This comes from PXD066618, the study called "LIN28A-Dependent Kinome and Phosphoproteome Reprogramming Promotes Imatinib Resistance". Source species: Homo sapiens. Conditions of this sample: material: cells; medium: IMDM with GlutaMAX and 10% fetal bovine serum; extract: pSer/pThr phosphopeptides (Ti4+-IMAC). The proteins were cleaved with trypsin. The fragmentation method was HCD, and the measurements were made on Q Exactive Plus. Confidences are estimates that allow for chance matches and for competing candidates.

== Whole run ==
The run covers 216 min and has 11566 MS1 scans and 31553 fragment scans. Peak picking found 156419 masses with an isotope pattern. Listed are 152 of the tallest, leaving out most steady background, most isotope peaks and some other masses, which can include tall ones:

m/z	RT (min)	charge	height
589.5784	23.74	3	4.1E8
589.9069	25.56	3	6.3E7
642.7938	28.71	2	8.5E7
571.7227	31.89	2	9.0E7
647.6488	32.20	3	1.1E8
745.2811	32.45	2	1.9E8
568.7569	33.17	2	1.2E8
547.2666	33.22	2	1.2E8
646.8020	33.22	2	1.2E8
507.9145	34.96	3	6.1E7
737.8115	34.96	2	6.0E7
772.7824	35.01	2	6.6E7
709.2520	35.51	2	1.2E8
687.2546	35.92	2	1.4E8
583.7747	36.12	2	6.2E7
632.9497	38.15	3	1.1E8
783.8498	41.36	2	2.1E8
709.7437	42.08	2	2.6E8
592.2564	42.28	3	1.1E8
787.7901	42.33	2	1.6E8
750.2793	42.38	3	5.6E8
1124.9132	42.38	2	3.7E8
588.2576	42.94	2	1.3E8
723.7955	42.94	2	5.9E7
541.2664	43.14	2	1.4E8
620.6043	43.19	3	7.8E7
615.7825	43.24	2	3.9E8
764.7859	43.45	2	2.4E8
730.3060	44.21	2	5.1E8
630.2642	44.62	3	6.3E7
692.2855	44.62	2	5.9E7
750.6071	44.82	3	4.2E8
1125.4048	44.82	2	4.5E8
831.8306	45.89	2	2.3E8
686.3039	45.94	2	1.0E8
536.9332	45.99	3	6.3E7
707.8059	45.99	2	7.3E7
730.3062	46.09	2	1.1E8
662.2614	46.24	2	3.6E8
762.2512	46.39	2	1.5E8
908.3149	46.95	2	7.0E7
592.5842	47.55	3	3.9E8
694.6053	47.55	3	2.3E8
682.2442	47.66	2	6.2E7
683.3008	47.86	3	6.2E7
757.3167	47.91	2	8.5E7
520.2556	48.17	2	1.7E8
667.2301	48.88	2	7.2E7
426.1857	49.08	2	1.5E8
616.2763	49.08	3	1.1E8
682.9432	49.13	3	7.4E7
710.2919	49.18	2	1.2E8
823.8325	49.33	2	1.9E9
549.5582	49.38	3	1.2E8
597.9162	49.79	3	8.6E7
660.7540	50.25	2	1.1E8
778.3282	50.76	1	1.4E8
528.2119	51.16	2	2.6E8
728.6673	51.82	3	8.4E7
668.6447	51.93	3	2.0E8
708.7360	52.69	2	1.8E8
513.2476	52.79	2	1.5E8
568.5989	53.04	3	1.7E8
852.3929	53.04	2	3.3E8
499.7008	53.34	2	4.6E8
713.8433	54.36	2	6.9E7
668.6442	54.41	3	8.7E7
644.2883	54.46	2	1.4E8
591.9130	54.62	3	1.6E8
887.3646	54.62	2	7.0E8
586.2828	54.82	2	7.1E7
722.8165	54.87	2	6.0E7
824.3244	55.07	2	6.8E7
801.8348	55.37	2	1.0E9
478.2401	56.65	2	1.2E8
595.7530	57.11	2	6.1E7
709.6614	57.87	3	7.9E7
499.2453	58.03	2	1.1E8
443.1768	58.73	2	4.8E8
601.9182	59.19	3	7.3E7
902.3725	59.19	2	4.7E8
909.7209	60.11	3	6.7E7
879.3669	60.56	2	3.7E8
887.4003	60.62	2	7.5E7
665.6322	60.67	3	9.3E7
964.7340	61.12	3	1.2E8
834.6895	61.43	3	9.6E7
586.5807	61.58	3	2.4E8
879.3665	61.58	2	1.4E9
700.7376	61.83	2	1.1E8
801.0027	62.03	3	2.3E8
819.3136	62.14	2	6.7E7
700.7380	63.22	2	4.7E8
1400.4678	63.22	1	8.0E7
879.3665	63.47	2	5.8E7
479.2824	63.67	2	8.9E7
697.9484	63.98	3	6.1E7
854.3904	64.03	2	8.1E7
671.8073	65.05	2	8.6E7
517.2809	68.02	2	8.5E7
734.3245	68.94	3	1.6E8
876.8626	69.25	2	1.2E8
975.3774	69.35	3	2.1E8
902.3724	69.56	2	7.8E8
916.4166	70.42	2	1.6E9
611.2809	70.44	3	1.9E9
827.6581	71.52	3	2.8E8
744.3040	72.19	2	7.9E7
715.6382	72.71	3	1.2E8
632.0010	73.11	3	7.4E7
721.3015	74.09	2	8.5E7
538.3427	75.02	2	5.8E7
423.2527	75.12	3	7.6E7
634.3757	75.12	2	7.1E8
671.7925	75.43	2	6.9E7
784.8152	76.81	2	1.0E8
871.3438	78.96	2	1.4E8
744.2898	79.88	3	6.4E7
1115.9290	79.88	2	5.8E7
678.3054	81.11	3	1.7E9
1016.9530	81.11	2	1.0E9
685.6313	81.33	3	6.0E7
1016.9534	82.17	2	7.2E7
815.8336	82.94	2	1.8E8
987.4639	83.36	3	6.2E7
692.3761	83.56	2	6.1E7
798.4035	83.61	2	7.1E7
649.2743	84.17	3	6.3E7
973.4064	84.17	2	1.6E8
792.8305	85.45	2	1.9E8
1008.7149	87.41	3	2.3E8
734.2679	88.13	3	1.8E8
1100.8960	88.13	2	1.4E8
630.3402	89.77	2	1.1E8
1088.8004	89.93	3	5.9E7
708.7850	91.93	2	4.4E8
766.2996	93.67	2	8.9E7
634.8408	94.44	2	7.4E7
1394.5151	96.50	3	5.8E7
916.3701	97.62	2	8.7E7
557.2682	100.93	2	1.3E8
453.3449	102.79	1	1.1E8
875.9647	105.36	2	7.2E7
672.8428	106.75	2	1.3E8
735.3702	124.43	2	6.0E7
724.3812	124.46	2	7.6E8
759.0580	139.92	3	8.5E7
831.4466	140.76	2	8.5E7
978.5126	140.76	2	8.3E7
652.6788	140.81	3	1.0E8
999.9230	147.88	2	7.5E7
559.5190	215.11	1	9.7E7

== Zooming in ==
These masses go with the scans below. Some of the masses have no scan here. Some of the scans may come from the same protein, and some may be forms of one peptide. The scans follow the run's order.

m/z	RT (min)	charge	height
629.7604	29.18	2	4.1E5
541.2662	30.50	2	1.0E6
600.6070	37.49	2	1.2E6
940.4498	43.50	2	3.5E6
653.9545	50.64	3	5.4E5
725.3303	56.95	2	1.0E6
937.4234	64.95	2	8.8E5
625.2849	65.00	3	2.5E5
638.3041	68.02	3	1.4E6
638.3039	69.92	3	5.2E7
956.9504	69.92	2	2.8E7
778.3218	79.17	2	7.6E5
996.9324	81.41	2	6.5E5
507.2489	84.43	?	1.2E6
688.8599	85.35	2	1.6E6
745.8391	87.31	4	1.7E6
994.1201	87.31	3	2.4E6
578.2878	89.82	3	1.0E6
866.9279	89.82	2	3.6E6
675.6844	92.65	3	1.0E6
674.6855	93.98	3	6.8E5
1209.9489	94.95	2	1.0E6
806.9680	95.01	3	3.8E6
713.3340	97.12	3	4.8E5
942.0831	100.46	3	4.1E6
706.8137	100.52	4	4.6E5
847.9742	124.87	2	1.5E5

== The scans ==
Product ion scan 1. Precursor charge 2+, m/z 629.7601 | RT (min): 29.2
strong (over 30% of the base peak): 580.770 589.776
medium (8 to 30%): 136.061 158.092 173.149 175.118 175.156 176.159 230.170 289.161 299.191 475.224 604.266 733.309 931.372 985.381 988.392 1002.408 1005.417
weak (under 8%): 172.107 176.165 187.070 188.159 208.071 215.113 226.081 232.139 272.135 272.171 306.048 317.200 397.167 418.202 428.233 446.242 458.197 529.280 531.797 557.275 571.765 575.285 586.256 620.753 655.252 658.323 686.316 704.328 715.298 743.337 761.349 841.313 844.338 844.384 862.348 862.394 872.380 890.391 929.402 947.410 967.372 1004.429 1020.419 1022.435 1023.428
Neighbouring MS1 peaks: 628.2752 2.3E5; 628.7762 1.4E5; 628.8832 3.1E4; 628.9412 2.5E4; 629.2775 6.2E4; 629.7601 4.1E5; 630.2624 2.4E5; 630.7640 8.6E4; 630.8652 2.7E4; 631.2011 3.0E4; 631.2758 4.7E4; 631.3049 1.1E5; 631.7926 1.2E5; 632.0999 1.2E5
First choice: [TMT6plex]-S[Phospho]EEEGEGGR, 0.99
Source protein: Histone deacetylase 1 (HDAC1, Q13547)
Ion assignments: [(580.770, "p-H3PO4++"), (230.170, "cleaved tag"), (289.161, "y3"), (175.118, "y1"), (475.224, "y5"), (158.092, "y1-NH3"), (604.266, "y6"), (733.309, "y7"), (872.380, "b6-H3PO4"), (272.135, "y3-NH3"), (862.348, "y8"), (686.316, "b4-H3PO4"), (557.275, "b3-H3PO4"), (743.337, "b5-H3PO4"), (428.233, "b2-H3PO4"), (929.402, "b7-H3PO4"), (215.113, "y2-NH3"), (397.167, "b1"), (844.338, "y8-H2O"), (655.252, "b3"), (620.753, "p-H2O++"), (715.298, "y7-H2O"), (841.313, "b5"), (418.202, "y4"), (586.256, "y6-H2O"), (458.197, "y5-NH3"), (232.139, "y2")]

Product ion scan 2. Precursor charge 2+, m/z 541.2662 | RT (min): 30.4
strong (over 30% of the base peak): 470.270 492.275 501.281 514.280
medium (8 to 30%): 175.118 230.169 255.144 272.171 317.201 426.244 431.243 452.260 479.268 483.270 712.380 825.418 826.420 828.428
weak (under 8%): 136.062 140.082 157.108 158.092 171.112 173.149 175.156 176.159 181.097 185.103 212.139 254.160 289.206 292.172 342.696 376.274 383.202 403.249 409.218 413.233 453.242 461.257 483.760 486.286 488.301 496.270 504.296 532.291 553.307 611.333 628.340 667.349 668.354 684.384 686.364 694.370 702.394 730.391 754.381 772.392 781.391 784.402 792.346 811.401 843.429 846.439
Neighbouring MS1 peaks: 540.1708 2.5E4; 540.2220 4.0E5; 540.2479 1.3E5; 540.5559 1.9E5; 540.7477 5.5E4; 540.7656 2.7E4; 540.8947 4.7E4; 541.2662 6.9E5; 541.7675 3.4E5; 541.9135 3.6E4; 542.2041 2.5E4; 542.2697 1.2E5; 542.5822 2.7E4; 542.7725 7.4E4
First choice: [TMT6plex]-SNT[Phospho]PTPR, 0.95
Source protein: Transducin-like enhancer protein 3 (TLE3, Q04726) (or a close relative)
Ion assignments: [(492.275, "p-H3PO4++"), (514.280, "b3-H3PO4"), (470.270, "y4"), (255.144, "y2-NH3"), (272.171, "y2"), (175.118, "y1"), (230.169, "cleaved tag"), (431.243, "b2"), (452.260, "y4-H2O"), (712.380, "b5-H3PO4"), (317.201, "b1"), (158.092, "y1-NH3"), (289.206, "a1"), (611.333, "b4-H3PO4"), (403.249, "a2"), (553.307, "y5-H3PO4"), (667.349, "y6-H3PO4"), (792.346, "b5-H2O"), (254.160, "y2-H2O"), (413.233, "b2-H2O"), (157.108, "y1-H2O"), (453.242, "y4-NH3")]

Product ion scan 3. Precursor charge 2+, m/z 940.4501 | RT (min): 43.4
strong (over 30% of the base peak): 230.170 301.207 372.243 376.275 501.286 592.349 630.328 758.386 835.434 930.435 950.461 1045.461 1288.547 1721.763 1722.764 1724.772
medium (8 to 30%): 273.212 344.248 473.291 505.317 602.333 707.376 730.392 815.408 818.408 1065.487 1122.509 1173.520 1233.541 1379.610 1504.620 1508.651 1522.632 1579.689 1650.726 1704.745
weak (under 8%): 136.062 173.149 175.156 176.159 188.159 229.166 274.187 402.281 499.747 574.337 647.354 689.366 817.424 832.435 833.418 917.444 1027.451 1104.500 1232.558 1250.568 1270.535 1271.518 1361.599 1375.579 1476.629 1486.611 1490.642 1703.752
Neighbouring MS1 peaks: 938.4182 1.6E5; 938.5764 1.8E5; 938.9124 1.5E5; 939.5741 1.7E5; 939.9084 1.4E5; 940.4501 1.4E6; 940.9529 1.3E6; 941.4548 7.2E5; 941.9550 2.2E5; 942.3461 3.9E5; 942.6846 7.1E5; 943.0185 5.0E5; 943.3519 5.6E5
First choice: [TMT6plex]-AAEEQGDDQDSEK[TMT6plex], 0.99
Source protein: Heterogeneous nuclear ribonucleoprotein U-like protein 2 (HNRNPUL2, Q1KMD3)
Ion assignments: [(230.170, "cleaved tag"), (592.349, "y3"), (1045.461, "b8"), (1288.547, "b10"), (501.286, "b3"), (376.275, "y1"), (930.435, "b7"), (630.328, "b4"), (301.207, "b1"), (835.434, "y5"), (950.461, "y6"), (372.243, "b2"), (758.386, "b5"), (1122.509, "y8"), (273.212, "a1"), (707.376, "y4"), (1579.689, "y12"), (473.291, "a3"), (1504.620, "b12"), (602.333, "a4"), (505.317, "y2"), (1379.610, "y10"), (1233.541, "y9-NH3"), (818.408, "y5-NH3"), (1508.651, "y11"), (730.392, "a5"), (344.248, "a2"), (1173.520, "b9"), (815.408, "b6"), (1065.487, "y7"), (1250.568, "y9"), (1361.599, "y10-H2O"), (817.424, "y5-H2O"), (1375.579, "b11"), (1490.642, "y11-H2O"), (1232.558, "y9-H2O"), (1270.535, "b10-H2O"), (1476.629, "a12"), (1486.611, "b12-H2O"), (1027.451, "b8-H2O"), (1271.518, "b10-NH3"), (574.337, "y3-H2O"), (689.366, "y4-H2O"), (1104.500, "y8-H2O")]

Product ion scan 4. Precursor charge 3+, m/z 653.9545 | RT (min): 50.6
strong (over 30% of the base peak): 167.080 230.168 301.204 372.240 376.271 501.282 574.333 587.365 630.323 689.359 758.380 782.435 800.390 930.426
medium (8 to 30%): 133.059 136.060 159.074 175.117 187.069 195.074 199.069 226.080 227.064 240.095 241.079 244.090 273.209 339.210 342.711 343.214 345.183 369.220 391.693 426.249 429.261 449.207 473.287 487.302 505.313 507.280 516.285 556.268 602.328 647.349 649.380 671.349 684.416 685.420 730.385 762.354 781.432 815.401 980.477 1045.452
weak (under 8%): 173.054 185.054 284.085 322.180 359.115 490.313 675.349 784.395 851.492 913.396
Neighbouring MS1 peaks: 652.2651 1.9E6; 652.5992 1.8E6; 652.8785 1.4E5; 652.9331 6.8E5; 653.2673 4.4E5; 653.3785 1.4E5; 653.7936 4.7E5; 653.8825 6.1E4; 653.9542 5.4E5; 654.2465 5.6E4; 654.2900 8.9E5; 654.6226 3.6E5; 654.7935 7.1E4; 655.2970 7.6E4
Compared with scan 3, this peptide measures about 79.96 Da heavier. The peaks in common include that scan's b3, b4, b5, b6, b7, b8, y1 and y2.
First choice: [TMT6plex]-AAEEQGDDQDS[Phospho]EK[TMT6plex], 0.90
Source protein: Heterogeneous nuclear ribonucleoprotein U-like protein 2 (HNRNPUL2, Q1KMD3)
Ion assignments: [(501.282, "b3"), (689.359, "y4-H3PO4"), (376.271, "y1"), (630.323, "b4"), (230.168, "cleaved tag"), (372.240, "b2"), (758.380, "b5"), (574.333, "y3-H3PO4"), (301.204, "b1"), (930.426, "b7"), (505.313, "y2"), (602.328, "a4"), (244.090, "int(DQ)"), (473.287, "a3"), (487.302, "y2-H2O"), (730.385, "a5"), (1045.452, "b8"), (815.401, "b6"), (273.209, "a1"), (345.183, "y4-H3PO4++"), (359.115, "int(DDQ)"), (913.396, "b7-NH3"), (173.054, "int(GD)")]

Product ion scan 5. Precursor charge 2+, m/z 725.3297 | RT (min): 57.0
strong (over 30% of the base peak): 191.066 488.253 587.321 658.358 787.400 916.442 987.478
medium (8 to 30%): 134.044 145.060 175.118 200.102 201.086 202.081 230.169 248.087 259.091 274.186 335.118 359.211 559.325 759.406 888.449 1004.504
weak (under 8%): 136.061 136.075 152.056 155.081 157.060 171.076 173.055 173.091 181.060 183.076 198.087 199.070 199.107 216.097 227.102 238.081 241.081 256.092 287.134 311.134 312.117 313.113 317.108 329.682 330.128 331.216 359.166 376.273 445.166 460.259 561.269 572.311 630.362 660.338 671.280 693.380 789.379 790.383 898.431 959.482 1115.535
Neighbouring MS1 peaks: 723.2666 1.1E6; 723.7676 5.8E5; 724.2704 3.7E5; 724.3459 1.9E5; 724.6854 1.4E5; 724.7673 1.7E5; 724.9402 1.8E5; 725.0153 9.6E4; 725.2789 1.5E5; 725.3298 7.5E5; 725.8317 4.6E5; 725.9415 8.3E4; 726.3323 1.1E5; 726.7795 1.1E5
First choice: [TMT6plex]-EEVAEEAQSGGD, 0.99
Source protein: Gamma-synuclein (SNCG, O76070)
Ion assignments: [(787.400, "b5"), (916.442, "b6"), (658.358, "b4"), (587.321, "b3"), (987.478, "b7"), (488.253, "b2"), (191.066, "y2"), (134.044, "y1"), (230.169, "cleaved tag"), (888.449, "a6"), (202.081, "int(SGG)"), (145.060, "int(SG)"), (759.406, "a5"), (359.211, "b1"), (201.086, "int(AE)"), (259.091, "int(EE)"), (200.102, "int(AQ)"), (248.087, "y3"), (335.118, "y4"), (559.325, "a3"), (241.081, "int(EE-H2O)"), (1115.535, "b8"), (445.166, "y5-H2O"), (317.108, "y4-H2O"), (183.076, "int(AE-H2O)"), (898.431, "b6-H2O"), (198.087, "int(QS-H2O)"), (460.259, "a2"), (630.362, "a4"), (330.128, "int(AEE)"), (216.097, "int(QS)"), (173.091, "int(AE-CO)"), (312.117, "int(AEE-H2O)"), (959.482, "a7"), (331.216, "a1"), (287.134, "int(AQS)"), (173.055, "y2-H2O")]

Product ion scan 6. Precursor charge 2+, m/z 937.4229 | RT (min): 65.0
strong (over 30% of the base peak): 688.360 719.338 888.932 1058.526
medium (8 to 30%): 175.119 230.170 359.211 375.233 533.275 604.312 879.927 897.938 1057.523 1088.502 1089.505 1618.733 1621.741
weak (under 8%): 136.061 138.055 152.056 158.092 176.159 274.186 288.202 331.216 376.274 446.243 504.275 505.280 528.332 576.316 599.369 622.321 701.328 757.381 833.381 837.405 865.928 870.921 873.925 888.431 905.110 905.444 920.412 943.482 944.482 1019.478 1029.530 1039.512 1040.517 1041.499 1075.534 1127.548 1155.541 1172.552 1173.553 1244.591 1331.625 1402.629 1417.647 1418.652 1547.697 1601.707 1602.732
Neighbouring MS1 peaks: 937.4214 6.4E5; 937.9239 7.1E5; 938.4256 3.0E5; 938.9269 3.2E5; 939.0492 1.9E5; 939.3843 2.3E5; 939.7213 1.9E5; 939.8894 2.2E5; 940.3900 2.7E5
First choice: [TMT6plex]-ESSAN[Deamidated]NS[Phospho]VSPSESLR, 0.90
Source protein: Transducin-like enhancer protein 3 (TLE3, Q04726)
Ion assignments: [(719.338, "b5"), (688.360, "y6"), (230.170, "cleaved tag"), (1057.523, "y10-H3PO4"), (175.119, "y1"), (359.211, "b1"), (375.233, "y3"), (1089.505, "b9-H3PO4 iso1"), (604.312, "b4"), (533.275, "b3"), (1088.502, "b9-H3PO4"), (446.243, "b2"), (331.216, "a1"), (833.381, "b6"), (888.431, "p-H3PO4++"), (757.381, "y7-H2O"), (1172.552, "y11-H3PO4"), (505.280, "a3"), (288.202, "y2"), (158.092, "y1-NH3"), (576.316, "a4"), (944.482, "y9-H3PO4 iso1"), (943.482, "y9-H3PO4"), (504.275, "y4"), (701.328, "b5-H2O"), (1417.647, "y14-H3PO4")]

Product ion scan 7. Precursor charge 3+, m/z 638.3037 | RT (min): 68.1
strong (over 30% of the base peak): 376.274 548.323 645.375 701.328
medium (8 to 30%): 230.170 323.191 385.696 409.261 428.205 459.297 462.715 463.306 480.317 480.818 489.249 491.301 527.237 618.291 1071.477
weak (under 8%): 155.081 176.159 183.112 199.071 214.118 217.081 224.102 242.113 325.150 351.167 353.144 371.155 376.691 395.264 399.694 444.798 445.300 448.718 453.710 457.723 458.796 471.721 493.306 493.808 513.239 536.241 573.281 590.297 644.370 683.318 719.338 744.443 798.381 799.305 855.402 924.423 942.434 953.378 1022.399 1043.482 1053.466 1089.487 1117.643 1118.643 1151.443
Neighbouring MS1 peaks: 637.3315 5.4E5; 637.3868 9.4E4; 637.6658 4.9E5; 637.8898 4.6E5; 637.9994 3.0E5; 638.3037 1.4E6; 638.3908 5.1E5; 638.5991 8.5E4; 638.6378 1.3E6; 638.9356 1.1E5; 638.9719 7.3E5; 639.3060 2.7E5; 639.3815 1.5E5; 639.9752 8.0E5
First choice: [TMT6plex]-SGDET[Phospho]PGSEVPGDK[TMT6plex], 0.99
Source protein: Heterogeneous nuclear ribonucleoprotein U-like protein 2 (HNRNPUL2, Q1KMD3)
Ion assignments: [(645.375, "y4"), (701.328, "b5-H3PO4"), (376.274, "y1"), (548.323, "y3"), (230.170, "cleaved tag"), (323.191, "y4++"), (489.249, "b3"), (618.291, "b4"), (491.301, "y2"), (1071.477, "b9-H3PO4"), (199.071, "int(SE-H2O)"), (224.102, "int(PGS-H2O)"), (855.402, "b7-H3PO4"), (799.305, "b5"), (155.081, "int(PG)"), (1022.399, "b8-H2O"), (953.378, "b7"), (217.081, "int(SE)"), (371.155, "int(PGSE)"), (1151.443, "b9-H2O"), (744.443, "y5"), (942.434, "b8-H3PO4"), (242.113, "int(PGS)"), (590.297, "a4"), (798.381, "b6-H3PO4")]

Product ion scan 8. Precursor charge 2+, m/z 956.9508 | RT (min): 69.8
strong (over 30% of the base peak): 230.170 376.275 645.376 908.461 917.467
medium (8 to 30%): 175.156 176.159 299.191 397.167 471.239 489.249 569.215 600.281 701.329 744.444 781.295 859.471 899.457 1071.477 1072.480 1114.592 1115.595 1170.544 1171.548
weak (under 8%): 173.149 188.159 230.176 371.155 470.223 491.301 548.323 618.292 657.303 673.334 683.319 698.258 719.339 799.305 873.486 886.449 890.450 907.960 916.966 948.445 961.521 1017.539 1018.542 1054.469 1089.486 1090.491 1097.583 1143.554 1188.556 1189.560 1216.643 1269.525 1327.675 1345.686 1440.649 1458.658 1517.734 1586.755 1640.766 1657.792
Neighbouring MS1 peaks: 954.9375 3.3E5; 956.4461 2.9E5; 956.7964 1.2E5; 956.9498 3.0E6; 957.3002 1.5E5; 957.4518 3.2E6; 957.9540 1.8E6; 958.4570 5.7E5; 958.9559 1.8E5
The same neutral mass as scan 7, at another charge, but 2 min later. A modification may sit on another residue here, which would move the fragments between the two sites. The peaks in common include scan 7's b5, y1, y2, y3, y4 and y5.
First choice: [TMT6plex]-S[Phospho]GDETPGSEVPGDK[TMT6plex], 0.99
Source protein: Heterogeneous nuclear ribonucleoprotein U-like protein 2 (HNRNPUL2, Q1KMD3)
Ion assignments: [(645.376, "y4"), (376.275, "y1"), (230.170, "cleaved tag"), (1114.592, "y9"), (781.295, "b5-H2O"), (471.239, "b3-H3PO4"), (701.329, "b5-H3PO4"), (744.444, "y5"), (569.215, "b3"), (1072.480, "b9-H3PO4 iso1"), (1071.477, "b9-H3PO4"), (397.167, "b1"), (600.281, "b4-H3PO4"), (1170.544, "b10-H3PO4"), (698.258, "b4"), (491.301, "y2"), (470.223, "int(PGSEV)"), (371.155, "int(PGSE)"), (1018.542, "y8 iso1"), (907.960, "p-H3PO4++"), (548.323, "y3"), (799.305, "b5"), (1017.539, "y8"), (873.486, "y6")]

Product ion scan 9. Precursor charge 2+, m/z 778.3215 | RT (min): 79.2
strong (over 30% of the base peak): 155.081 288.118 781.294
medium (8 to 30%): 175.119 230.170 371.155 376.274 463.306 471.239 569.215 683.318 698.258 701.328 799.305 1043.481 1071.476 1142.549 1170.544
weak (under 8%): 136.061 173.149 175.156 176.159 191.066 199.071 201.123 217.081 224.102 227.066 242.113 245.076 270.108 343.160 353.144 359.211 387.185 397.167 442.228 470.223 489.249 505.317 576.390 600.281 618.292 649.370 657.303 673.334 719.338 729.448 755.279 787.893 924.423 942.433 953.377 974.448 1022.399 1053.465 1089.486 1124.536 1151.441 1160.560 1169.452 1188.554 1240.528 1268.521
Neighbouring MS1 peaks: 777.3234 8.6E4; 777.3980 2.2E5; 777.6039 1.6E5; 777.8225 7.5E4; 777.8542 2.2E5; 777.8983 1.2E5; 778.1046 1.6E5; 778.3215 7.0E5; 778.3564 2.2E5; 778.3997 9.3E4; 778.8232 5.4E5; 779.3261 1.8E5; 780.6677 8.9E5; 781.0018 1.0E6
Against scan 8, the neutral mass is about 357.26 Da lighter. Recurring here: scan 8's b1, b3, b4 and b5. Moved by the same mass: that scan's y3 to 191.066 (y2 here), y4 to 288.118 (y3 here), y5 to 387.185 (y4 here).
First choice: [TMT6plex]-S[Phospho]GDETPGSEVPGD, 0.99
Source protein: Heterogeneous nuclear ribonucleoprotein U-like protein 2 (HNRNPUL2, Q1KMD3)
Ion assignments: [(288.118, "y3"), (781.294, "b5-H2O"), (155.081, "int(PG)"), (230.170, "cleaved tag"), (1071.476, "b9-H3PO4"), (701.328, "b5-H3PO4"), (698.258, "b4"), (569.215, "b3"), (471.239, "b3-H3PO4"), (1170.544, "b10-H3PO4"), (799.305, "b5"), (371.155, "int(PGSE)"), (224.102, "int(PGS-H2O)"), (1169.452, "b9"), (1151.441, "b9-H2O"), (600.281, "b4-H3PO4"), (942.433, "b8-H3PO4"), (397.167, "b1"), (1022.399, "b8-H2O"), (245.076, "int(DE)"), (217.081, "int(SE)"), (191.066, "y2"), (199.071, "int(SE-H2O)"), (1268.521, "b10"), (470.223, "int(PGSEV)"), (242.113, "int(PGS)"), (227.066, "int(DE-H2O)"), (1240.528, "a10"), (270.108, "y3-H2O"), (953.377, "b7"), (343.160, "int(TPGS)"), (387.185, "y4")]

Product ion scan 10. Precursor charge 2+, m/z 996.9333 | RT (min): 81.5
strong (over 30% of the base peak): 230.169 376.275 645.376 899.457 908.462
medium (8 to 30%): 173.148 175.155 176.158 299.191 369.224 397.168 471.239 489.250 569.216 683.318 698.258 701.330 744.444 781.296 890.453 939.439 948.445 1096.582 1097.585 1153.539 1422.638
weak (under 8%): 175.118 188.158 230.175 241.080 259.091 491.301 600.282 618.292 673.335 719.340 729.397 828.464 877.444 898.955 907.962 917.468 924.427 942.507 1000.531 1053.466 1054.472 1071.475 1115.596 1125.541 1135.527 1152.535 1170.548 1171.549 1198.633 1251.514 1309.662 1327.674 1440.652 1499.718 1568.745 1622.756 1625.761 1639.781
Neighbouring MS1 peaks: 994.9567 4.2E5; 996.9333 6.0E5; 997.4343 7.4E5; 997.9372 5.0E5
Against scan 7, this peptide measures about 79.96 Da heavier. Recurring here: that scan's y1, y2, y4 and y5. Moved by the same mass: that scan's b3 to 569.216, b4 to 698.258.
First choice: [TMT6plex]-S[Phospho]GDETPGS[Phospho]EVPGDK[TMT6plex], 0.99
Source protein: Heterogeneous nuclear ribonucleoprotein U-like protein 2 (HNRNPUL2, Q1KMD3)
Ion assignments: [(645.376, "y4"), (376.275, "y1"), (230.169, "cleaved tag"), (781.296, "b5-H2O"), (1096.582, "y9-H3PO4"), (701.330, "b5-H3PO4"), (471.239, "b3-H3PO4"), (744.444, "y5"), (569.216, "b3"), (698.258, "b4"), (397.168, "b1"), (942.507, "y7-H3PO4"), (600.282, "b4-H3PO4"), (491.301, "y2")]

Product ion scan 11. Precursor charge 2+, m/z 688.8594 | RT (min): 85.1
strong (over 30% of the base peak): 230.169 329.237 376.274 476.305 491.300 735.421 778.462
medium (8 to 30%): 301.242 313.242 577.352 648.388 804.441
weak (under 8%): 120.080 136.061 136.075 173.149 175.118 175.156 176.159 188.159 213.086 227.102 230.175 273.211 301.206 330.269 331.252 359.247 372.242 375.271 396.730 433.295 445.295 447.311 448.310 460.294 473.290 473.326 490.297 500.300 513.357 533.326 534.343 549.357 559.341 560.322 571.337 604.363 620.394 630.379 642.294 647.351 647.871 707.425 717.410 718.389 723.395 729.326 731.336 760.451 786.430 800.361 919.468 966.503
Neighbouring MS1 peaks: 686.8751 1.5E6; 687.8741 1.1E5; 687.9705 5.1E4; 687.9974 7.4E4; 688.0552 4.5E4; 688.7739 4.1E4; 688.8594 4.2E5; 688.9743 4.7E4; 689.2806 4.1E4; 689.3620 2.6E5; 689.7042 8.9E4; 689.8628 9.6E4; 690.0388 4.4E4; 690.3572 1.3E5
First choice: unidentified

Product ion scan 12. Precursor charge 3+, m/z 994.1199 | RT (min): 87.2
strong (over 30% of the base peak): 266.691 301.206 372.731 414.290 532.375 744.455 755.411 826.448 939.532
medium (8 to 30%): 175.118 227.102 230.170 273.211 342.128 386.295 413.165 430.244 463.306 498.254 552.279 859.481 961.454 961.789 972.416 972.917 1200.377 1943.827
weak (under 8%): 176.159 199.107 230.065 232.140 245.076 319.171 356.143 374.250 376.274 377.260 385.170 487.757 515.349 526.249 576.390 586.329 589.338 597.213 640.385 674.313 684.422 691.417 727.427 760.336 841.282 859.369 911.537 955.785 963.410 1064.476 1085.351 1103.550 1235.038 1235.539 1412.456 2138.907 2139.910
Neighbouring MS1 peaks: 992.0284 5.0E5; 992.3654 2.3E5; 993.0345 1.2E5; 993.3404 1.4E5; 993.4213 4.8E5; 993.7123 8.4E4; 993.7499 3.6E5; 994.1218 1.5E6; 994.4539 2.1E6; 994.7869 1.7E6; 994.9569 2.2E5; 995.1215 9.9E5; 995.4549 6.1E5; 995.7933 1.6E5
First choice: [TMT6plex]-AIPEDAIPEES[Phospho]GDEDEDDPDK[TMT6plex]R, 0.99
Source protein: Histone deacetylase 1 (HDAC1, Q13547)
Ion assignments: [(266.691, "y2++"), (414.290, "b2"), (372.731, "y4++"), (301.206, "b1"), (755.411, "b5"), (826.448, "b6"), (744.455, "y4"), (532.375, "y2"), (939.532, "b7"), (230.170, "cleaved tag"), (972.917, "y15-H3PO4++ iso1"), (413.165, "int(PEDA)"), (386.295, "a2"), (972.416, "y15-H3PO4++"), (342.128, "int(PED)"), (175.118, "y1"), (273.211, "a1"), (430.244, "y5++"), (552.279, "y7++"), (1943.827, "y15-H3PO4"), (227.102, "int(PE)"), (961.454, "p-H3PO4+++"), (859.481, "y5"), (674.313, "y9++"), (911.537, "a7"), (1235.539, "y20-H3PO4++ iso1"), (526.249, "int(PEDAI)"), (640.385, "b4"), (760.336, "y11++"), (727.427, "y4-NH3"), (199.107, "int(PE-CO)"), (1103.550, "y7"), (859.369, "y13-H3PO4++"), (245.076, "int(ED)"), (2139.910, "b18-H3PO4 iso1"), (1235.038, "y20-H3PO4++"), (515.349, "y2-NH3"), (356.143, "int(PEE)"), (1064.476, "y17-H3PO4++"), (487.757, "y6++"), (2138.907, "b18-H3PO4")]

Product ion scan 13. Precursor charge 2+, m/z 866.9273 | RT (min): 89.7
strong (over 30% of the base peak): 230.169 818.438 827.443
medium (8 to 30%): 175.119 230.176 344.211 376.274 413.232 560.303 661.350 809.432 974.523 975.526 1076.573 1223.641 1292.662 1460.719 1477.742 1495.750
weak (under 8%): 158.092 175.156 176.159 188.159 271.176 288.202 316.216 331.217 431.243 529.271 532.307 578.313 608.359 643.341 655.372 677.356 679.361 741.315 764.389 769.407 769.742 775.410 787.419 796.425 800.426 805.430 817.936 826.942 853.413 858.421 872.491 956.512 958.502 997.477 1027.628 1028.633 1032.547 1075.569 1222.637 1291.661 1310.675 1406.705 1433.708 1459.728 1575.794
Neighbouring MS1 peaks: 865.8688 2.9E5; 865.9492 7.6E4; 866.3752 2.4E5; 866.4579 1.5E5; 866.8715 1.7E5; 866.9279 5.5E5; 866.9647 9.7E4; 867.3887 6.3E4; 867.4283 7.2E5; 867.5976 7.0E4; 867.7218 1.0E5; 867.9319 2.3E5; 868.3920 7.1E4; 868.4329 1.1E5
First choice: [TMT6plex]-NS[Phospho]FTPLSSSNTIR, 0.95
Source protein: 6-phosphofructo-2-kinase/fructose-2,6-bisphosphatase 2 (PFKFB2, O60825)
Ion assignments: [(230.169, "cleaved tag"), (175.119, "y1"), (974.523, "y9"), (413.232, "b2-H3PO4"), (344.211, "b1"), (560.303, "b3-H3PO4"), (661.350, "b4-H3PO4"), (316.216, "a1"), (1075.569, "y10"), (741.315, "b4-H2O"), (1222.637, "y11"), (158.092, "y1-NH3"), (1291.661, "y12-H3PO4"), (288.202, "y2"), (817.936, "p-H3PO4++"), (764.389, "y7"), (956.512, "y9-H2O"), (271.176, "y2-NH3"), (677.356, "y6")]

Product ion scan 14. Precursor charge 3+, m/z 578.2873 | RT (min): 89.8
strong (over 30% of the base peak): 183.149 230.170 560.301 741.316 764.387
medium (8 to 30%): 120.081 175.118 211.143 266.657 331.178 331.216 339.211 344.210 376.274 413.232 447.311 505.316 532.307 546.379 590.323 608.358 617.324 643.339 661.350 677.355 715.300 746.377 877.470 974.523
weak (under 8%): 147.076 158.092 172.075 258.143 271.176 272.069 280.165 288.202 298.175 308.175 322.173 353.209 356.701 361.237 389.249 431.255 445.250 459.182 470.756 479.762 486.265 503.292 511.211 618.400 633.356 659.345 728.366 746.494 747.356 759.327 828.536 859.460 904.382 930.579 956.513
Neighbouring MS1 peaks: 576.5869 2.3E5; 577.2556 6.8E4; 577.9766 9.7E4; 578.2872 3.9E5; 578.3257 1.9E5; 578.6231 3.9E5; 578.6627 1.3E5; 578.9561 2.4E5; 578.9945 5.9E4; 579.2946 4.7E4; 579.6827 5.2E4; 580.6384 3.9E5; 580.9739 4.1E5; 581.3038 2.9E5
The same neutral mass as scan 13, in a different charge state and at about the same time. Recurring here: scan 13's b1, y1, y2, y6, y7 and y9.
First choice: [TMT6plex]-NS[Phospho]FTPLSSSNTIR, 0.99
Source protein: 6-phosphofructo-2-kinase/fructose-2,6-bisphosphatase 2 (PFKFB2, O60825)
Ion assignments: [(764.387, "y7"), (741.316, "b4-H2O"), (183.149, "int(PL-CO)"), (230.170, "cleaved tag"), (560.301, "b3-H3PO4"), (877.470, "y8"), (677.355, "y6"), (974.523, "y9"), (413.232, "b2-H3PO4"), (175.118, "y1"), (661.350, "b4-H3PO4"), (590.323, "y5"), (211.143, "int(PL)"), (120.081, "imm(F)"), (344.210, "b1"), (746.377, "y7-H2O"), (503.292, "y4"), (759.327, "b4"), (859.460, "y8-H2O"), (298.175, "int(PLS)"), (288.202, "y2"), (511.211, "b2"), (271.176, "y2-NH3"), (158.092, "y1-NH3"), (389.249, "y3"), (486.265, "y4-NH3"), (280.165, "int(PLS-H2O)"), (659.345, "y6-H2O"), (956.513, "y9-H2O"), (747.356, "y7-NH3")]

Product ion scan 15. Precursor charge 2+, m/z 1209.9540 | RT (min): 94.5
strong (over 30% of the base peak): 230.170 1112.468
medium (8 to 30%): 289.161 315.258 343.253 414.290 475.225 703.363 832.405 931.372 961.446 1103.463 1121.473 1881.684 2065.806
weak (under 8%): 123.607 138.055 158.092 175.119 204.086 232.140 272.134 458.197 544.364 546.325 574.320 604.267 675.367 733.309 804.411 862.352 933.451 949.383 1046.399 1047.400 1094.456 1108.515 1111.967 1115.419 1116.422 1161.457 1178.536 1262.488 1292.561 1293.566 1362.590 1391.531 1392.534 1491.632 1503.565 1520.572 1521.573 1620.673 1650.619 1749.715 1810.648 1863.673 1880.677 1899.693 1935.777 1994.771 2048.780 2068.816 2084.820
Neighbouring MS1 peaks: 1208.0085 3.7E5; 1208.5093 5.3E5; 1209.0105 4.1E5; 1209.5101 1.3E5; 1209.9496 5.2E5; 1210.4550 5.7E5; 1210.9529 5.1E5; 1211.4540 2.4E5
Against scan 1, this peptide measures about 1160.39 Da heavier. The peaks in common include that scan's y1, y2, y3, y5, y6, y7 and y8.
First choice: [TMT6plex]-IAC[Carbamidomethyl]EEEFS[Phospho]DS[Phospho]EEEGEGGR, 0.99
Source protein: Histone deacetylase 1 (HDAC1, Q13547)
Ion assignments: [(230.170, "cleaved tag"), (343.253, "b1"), (315.258, "a1"), (475.225, "y5"), (289.161, "y3"), (931.372, "y9-H3PO4"), (961.446, "b6"), (414.290, "b2"), (832.405, "b5"), (703.363, "b4"), (733.309, "y7"), (604.267, "y6"), (1293.566, "b9-H3PO4 iso1"), (574.320, "b3"), (175.119, "y1"), (862.352, "y8"), (1292.561, "b9-H3PO4"), (933.451, "a6"), (1108.515, "b7"), (675.367, "a4"), (804.411, "a5"), (1047.400, "y10-H3PO4 iso1"), (1046.399, "y10-H3PO4"), (158.092, "y1-NH3"), (232.140, "y2"), (546.325, "a3"), (272.134, "y3-NH3"), (458.197, "y5-NH3")]

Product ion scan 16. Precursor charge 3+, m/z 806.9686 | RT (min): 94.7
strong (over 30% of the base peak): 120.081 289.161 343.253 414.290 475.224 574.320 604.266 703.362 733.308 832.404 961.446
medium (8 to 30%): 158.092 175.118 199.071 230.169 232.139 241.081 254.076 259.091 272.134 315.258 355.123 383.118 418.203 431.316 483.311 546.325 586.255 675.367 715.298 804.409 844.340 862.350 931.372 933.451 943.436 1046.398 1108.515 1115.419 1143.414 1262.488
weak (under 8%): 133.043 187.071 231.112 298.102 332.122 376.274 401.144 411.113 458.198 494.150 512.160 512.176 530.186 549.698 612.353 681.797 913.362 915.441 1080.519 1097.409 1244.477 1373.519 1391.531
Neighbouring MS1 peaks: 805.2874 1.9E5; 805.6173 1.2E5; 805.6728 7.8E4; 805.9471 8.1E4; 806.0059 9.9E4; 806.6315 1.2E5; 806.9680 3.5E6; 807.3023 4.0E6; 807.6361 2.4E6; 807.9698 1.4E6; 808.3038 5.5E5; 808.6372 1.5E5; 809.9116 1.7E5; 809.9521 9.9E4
The same neutral mass as scan 15, at another charge and at about the same time. The peaks in common include that scan's b7, y1, y2, y3, y5, y6, y7 and y8.
First choice: [TMT6plex]-IAC[Carbamidomethyl]EEEFS[Phospho]DS[Phospho]EEEGEGGR, 0.99
Source protein: Histone deacetylase 1 (HDAC1, Q13547)
Ion assignments: [(120.081, "imm(F)"), (832.404, "b5"), (475.224, "y5"), (961.446, "b6"), (703.362, "b4"), (289.161, "y3"), (574.320, "b3"), (604.266, "y6"), (414.290, "b2"), (733.308, "y7"), (343.253, "b1"), (804.409, "a5"), (933.451, "a6"), (931.372, "y9-H3PO4"), (675.367, "a4"), (230.169, "cleaved tag"), (241.081, "int(EE-H2O)"), (175.118, "y1"), (315.258, "a1"), (715.298, "y7-H2O"), (259.091, "int(EE)"), (586.255, "y6-H2O"), (546.325, "a3"), (158.092, "y1-NH3"), (862.350, "y8"), (418.203, "y4"), (1108.515, "b7"), (844.340, "y8-H2O"), (272.134, "y3-NH3"), (232.139, "y2"), (1046.398, "y10-H3PO4"), (943.436, "b6-H2O"), (133.043, "imm(C(cam))"), (1080.519, "a7"), (458.198, "y5-NH3"), (187.071, "int(EG)")]

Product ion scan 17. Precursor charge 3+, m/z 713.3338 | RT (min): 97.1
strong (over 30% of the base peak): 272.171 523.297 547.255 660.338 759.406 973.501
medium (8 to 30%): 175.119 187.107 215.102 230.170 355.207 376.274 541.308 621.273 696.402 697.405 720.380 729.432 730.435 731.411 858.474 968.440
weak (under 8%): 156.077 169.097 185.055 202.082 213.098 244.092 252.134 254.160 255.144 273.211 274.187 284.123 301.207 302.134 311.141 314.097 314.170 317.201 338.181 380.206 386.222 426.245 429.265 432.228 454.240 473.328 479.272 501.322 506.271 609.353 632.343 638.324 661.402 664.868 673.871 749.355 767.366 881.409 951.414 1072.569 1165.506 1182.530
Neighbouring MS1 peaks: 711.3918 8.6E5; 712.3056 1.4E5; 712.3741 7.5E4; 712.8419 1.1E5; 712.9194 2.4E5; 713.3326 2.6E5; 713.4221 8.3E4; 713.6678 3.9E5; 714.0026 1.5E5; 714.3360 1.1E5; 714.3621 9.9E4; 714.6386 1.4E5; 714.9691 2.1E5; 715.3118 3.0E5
First choice: [TMT6plex]-SDDLVVDVSNEDPAT[Phospho]PR, 0.99
Source protein: Transducin-like enhancer protein 3 (TLE3, Q04726)
Ion assignments: [(660.338, "b4"), (523.297, "y5-H3PO4"), (272.171, "y2"), (759.406, "b5"), (547.255, "b3"), (973.501, "b7"), (175.119, "y1"), (230.170, "cleaved tag"), (621.273, "y5"), (968.440, "y9-H3PO4"), (187.107, "int(VS)"), (215.102, "int(VD)"), (731.411, "a5"), (858.474, "b6"), (355.207, "y3-H3PO4"), (432.228, "b2"), (638.324, "y6-H3PO4"), (202.082, "int(SN)"), (767.366, "y7-H3PO4"), (881.409, "y8-H3PO4"), (311.141, "y5++"), (255.144, "y2-NH3"), (314.170, "int(VVD)"), (244.092, "int(NE)"), (302.134, "y5-H2O++"), (632.343, "a4"), (169.097, "int(PA)"), (284.123, "int(DPA)"), (1072.569, "b8"), (254.160, "y2-H2O"), (1182.530, "y11-H3PO4"), (426.245, "y4-H3PO4"), (317.201, "b1")]

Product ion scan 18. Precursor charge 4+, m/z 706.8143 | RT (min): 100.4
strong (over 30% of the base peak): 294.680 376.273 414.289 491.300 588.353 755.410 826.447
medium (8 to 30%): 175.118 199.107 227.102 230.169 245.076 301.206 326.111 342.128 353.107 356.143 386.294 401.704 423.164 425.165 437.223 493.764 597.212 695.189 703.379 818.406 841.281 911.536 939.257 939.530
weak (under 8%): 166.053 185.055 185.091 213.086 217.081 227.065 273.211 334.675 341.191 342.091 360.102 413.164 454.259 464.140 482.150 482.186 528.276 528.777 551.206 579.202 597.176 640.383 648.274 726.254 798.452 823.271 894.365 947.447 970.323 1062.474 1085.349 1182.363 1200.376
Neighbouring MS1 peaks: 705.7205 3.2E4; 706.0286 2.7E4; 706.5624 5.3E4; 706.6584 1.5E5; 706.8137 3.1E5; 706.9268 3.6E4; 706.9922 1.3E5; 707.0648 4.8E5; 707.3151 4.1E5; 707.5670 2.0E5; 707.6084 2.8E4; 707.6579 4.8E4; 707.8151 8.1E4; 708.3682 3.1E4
Relative to scan 12, the neutral mass is about 156.11 Da lighter. Shared peaks include that scan's b1, b2, b4, b5, b6 and b7. Moved by the same mass, divided by the ion's charge: that scan's y2 to 376.273 (y1 here), y4 to 588.353 (y3 here), y4++ to 294.680 (y3++ here), y5 to 703.379 (y4 here), y7 to 947.447 (y6 here).
First choice: [TMT6plex]-AIPEDAIPEES[Phospho]GDEDEDDPDK[TMT6plex], 0.99
Source protein: Histone deacetylase 1 (HDAC1, Q13547)
Ion assignments: [(826.447, "b6"), (755.410, "b5"), (588.353, "y3"), (414.289, "b2"), (376.273, "y1"), (294.680, "y3++"), (491.300, "y2"), (939.530, "b7"), (230.169, "cleaved tag"), (301.206, "b1"), (227.102, "int(PE)"), (342.128, "int(PED)"), (386.294, "a2"), (703.379, "y4"), (199.107, "int(PE-CO)"), (245.076, "int(ED)"), (695.189, "int(PEES[Phospho]GD)"), (818.406, "y5"), (911.536, "a7"), (356.143, "int(PEE)"), (640.383, "b4"), (185.091, "int(DP-CO)"), (798.452, "a6"), (227.065, "int(ED-H2O)"), (213.086, "int(DP)"), (273.211, "a1"), (217.081, "int(ED-CO)"), (947.447, "y6"), (360.102, "int(DED)"), (413.164, "int(PEDA)"), (1062.474, "y7"), (342.091, "int(DED-H2O)"), (894.365, "y14-H3PO4++")]

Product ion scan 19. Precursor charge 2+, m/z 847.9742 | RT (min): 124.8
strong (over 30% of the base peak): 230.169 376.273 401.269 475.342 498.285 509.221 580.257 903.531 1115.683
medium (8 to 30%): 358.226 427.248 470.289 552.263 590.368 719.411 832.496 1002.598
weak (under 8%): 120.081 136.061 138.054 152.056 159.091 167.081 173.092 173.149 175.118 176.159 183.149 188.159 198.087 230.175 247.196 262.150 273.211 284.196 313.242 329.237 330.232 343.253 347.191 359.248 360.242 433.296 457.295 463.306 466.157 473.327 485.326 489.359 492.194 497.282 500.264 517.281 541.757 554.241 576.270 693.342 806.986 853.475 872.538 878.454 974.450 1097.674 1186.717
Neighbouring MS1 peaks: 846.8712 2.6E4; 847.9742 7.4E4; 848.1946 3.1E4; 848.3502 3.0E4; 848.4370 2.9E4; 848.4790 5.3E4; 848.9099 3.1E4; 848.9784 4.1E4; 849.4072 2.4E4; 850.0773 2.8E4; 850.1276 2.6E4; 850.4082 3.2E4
First choice: [TMT6plex]-QC[Trioxidation]ALVALEDVK[TMT6plex], 0.90
Source protein: 6-phosphofructo-2-kinase/fructose-2,6-bisphosphatase 2 (PFKFB2, O60825)
Ion assignments: [(376.273, "y1"), (903.531, "y6"), (580.257, "b3"), (475.342, "y2"), (230.169, "cleaved tag"), (1115.683, "y8"), (509.221, "b2"), (1002.598, "y7"), (358.226, "b1"), (832.496, "y5"), (719.411, "y4"), (552.263, "a3"), (590.368, "y3"), (1186.717, "y9"), (330.232, "a1"), (693.342, "b4"), (284.196, "int(ALV)"), (492.194, "b2-NH3"), (1097.674, "y8-H2O"), (359.248, "y1-NH3")]

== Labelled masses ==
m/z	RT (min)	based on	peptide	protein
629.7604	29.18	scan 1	[TMT6plex]-S[Phospho]EEEGEGGR	HDAC1
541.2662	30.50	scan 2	[TMT6plex]-SNT[Phospho]PTPR	TLE3 (or a close relative)
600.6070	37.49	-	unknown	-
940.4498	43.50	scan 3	[TMT6plex]-AAEEQGDDQDSEK[TMT6plex]	HNRNPUL2
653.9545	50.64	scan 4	[TMT6plex]-AAEEQGDDQDS[Phospho]EK[TMT6plex]	HNRNPUL2
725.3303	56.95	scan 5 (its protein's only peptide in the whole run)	[TMT6plex]-EEVAEEAQSGGD	SNCG (rests on one peptide)
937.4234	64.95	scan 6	[TMT6plex]-ESSAN[Deamidated]NS[Phospho]VSPSESLR	TLE3
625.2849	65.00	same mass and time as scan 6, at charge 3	[TMT6plex]-ESSAN[Deamidated]NS[Phospho]VSPSESLR	TLE3
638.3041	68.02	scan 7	[TMT6plex]-SGDET[Phospho]PGSEVPGDK[TMT6plex]	HNRNPUL2
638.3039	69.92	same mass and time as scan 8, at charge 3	[TMT6plex]-S[Phospho]GDETPGSEVPGDK[TMT6plex]	HNRNPUL2
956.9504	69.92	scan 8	[TMT6plex]-S[Phospho]GDETPGSEVPGDK[TMT6plex]	HNRNPUL2
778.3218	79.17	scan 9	[TMT6plex]-S[Phospho]GDETPGSEVPGD	HNRNPUL2
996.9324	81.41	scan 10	[TMT6plex]-S[Phospho]GDETPGS[Phospho]EVPGDK[TMT6plex]	HNRNPUL2
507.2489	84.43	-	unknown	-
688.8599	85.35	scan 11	unknown	-
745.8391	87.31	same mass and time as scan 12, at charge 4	[TMT6plex]-AIPEDAIPEES[Phospho]GDEDEDDPDK[TMT6plex]R	HDAC1
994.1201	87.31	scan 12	[TMT6plex]-AIPEDAIPEES[Phospho]GDEDEDDPDK[TMT6plex]R	HDAC1
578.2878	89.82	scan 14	[TMT6plex]-NS[Phospho]FTPLSSSNTIR	PFKFB2
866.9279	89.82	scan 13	[TMT6plex]-NS[Phospho]FTPLSSSNTIR	PFKFB2
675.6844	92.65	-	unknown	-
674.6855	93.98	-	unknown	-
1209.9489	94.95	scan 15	[TMT6plex]-IAC[Carbamidomethyl]EEEFS[Phospho]DS[Phospho]EEEGEGGR	HDAC1
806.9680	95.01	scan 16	[TMT6plex]-IAC[Carbamidomethyl]EEEFS[Phospho]DS[Phospho]EEEGEGGR	HDAC1
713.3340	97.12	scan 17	[TMT6plex]-SDDLVVDVSNEDPAT[Phospho]PR	TLE3
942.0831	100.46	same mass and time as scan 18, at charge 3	[TMT6plex]-AIPEDAIPEES[Phospho]GDEDEDDPDK[TMT6plex]	HDAC1
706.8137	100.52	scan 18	[TMT6plex]-AIPEDAIPEES[Phospho]GDEDEDDPDK[TMT6plex]	HDAC1
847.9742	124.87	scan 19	[TMT6plex]-QC[Trioxidation]ALVALEDVK[TMT6plex]	PFKFB2

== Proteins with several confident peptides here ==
- Scans 1, 12, 15, 16 and 18: 4 peptides of Histone deacetylase 1 (HDAC1, Q13547). These scans cover residues 383-404 and 414-431 of its 482 residues.
- Scans 2, 6 and 17: 3 peptides of Transducin-like enhancer protein 3 (TLE3, Q04726). These scans cover residues 195-209, 245-261 and 317-323 of its 772 residues. 1 of the peptides could also come from a close relative.
- Scans 3, 4, 7, 8, 9 and 10: 3 peptides of Heterogeneous nuclear ribonucleoprotein U-like protein 2 (HNRNPUL2, Q1KMD3). These scans cover residues 161-187 of its 747 residues.
- Scans 13, 14 and 19: 2 peptides of 6-phosphofructo-2-kinase/fructose-2,6-bisphosphatase 2 (PFKFB2, O60825). These scans cover residues 104-114 and 465-477 of its 505 residues.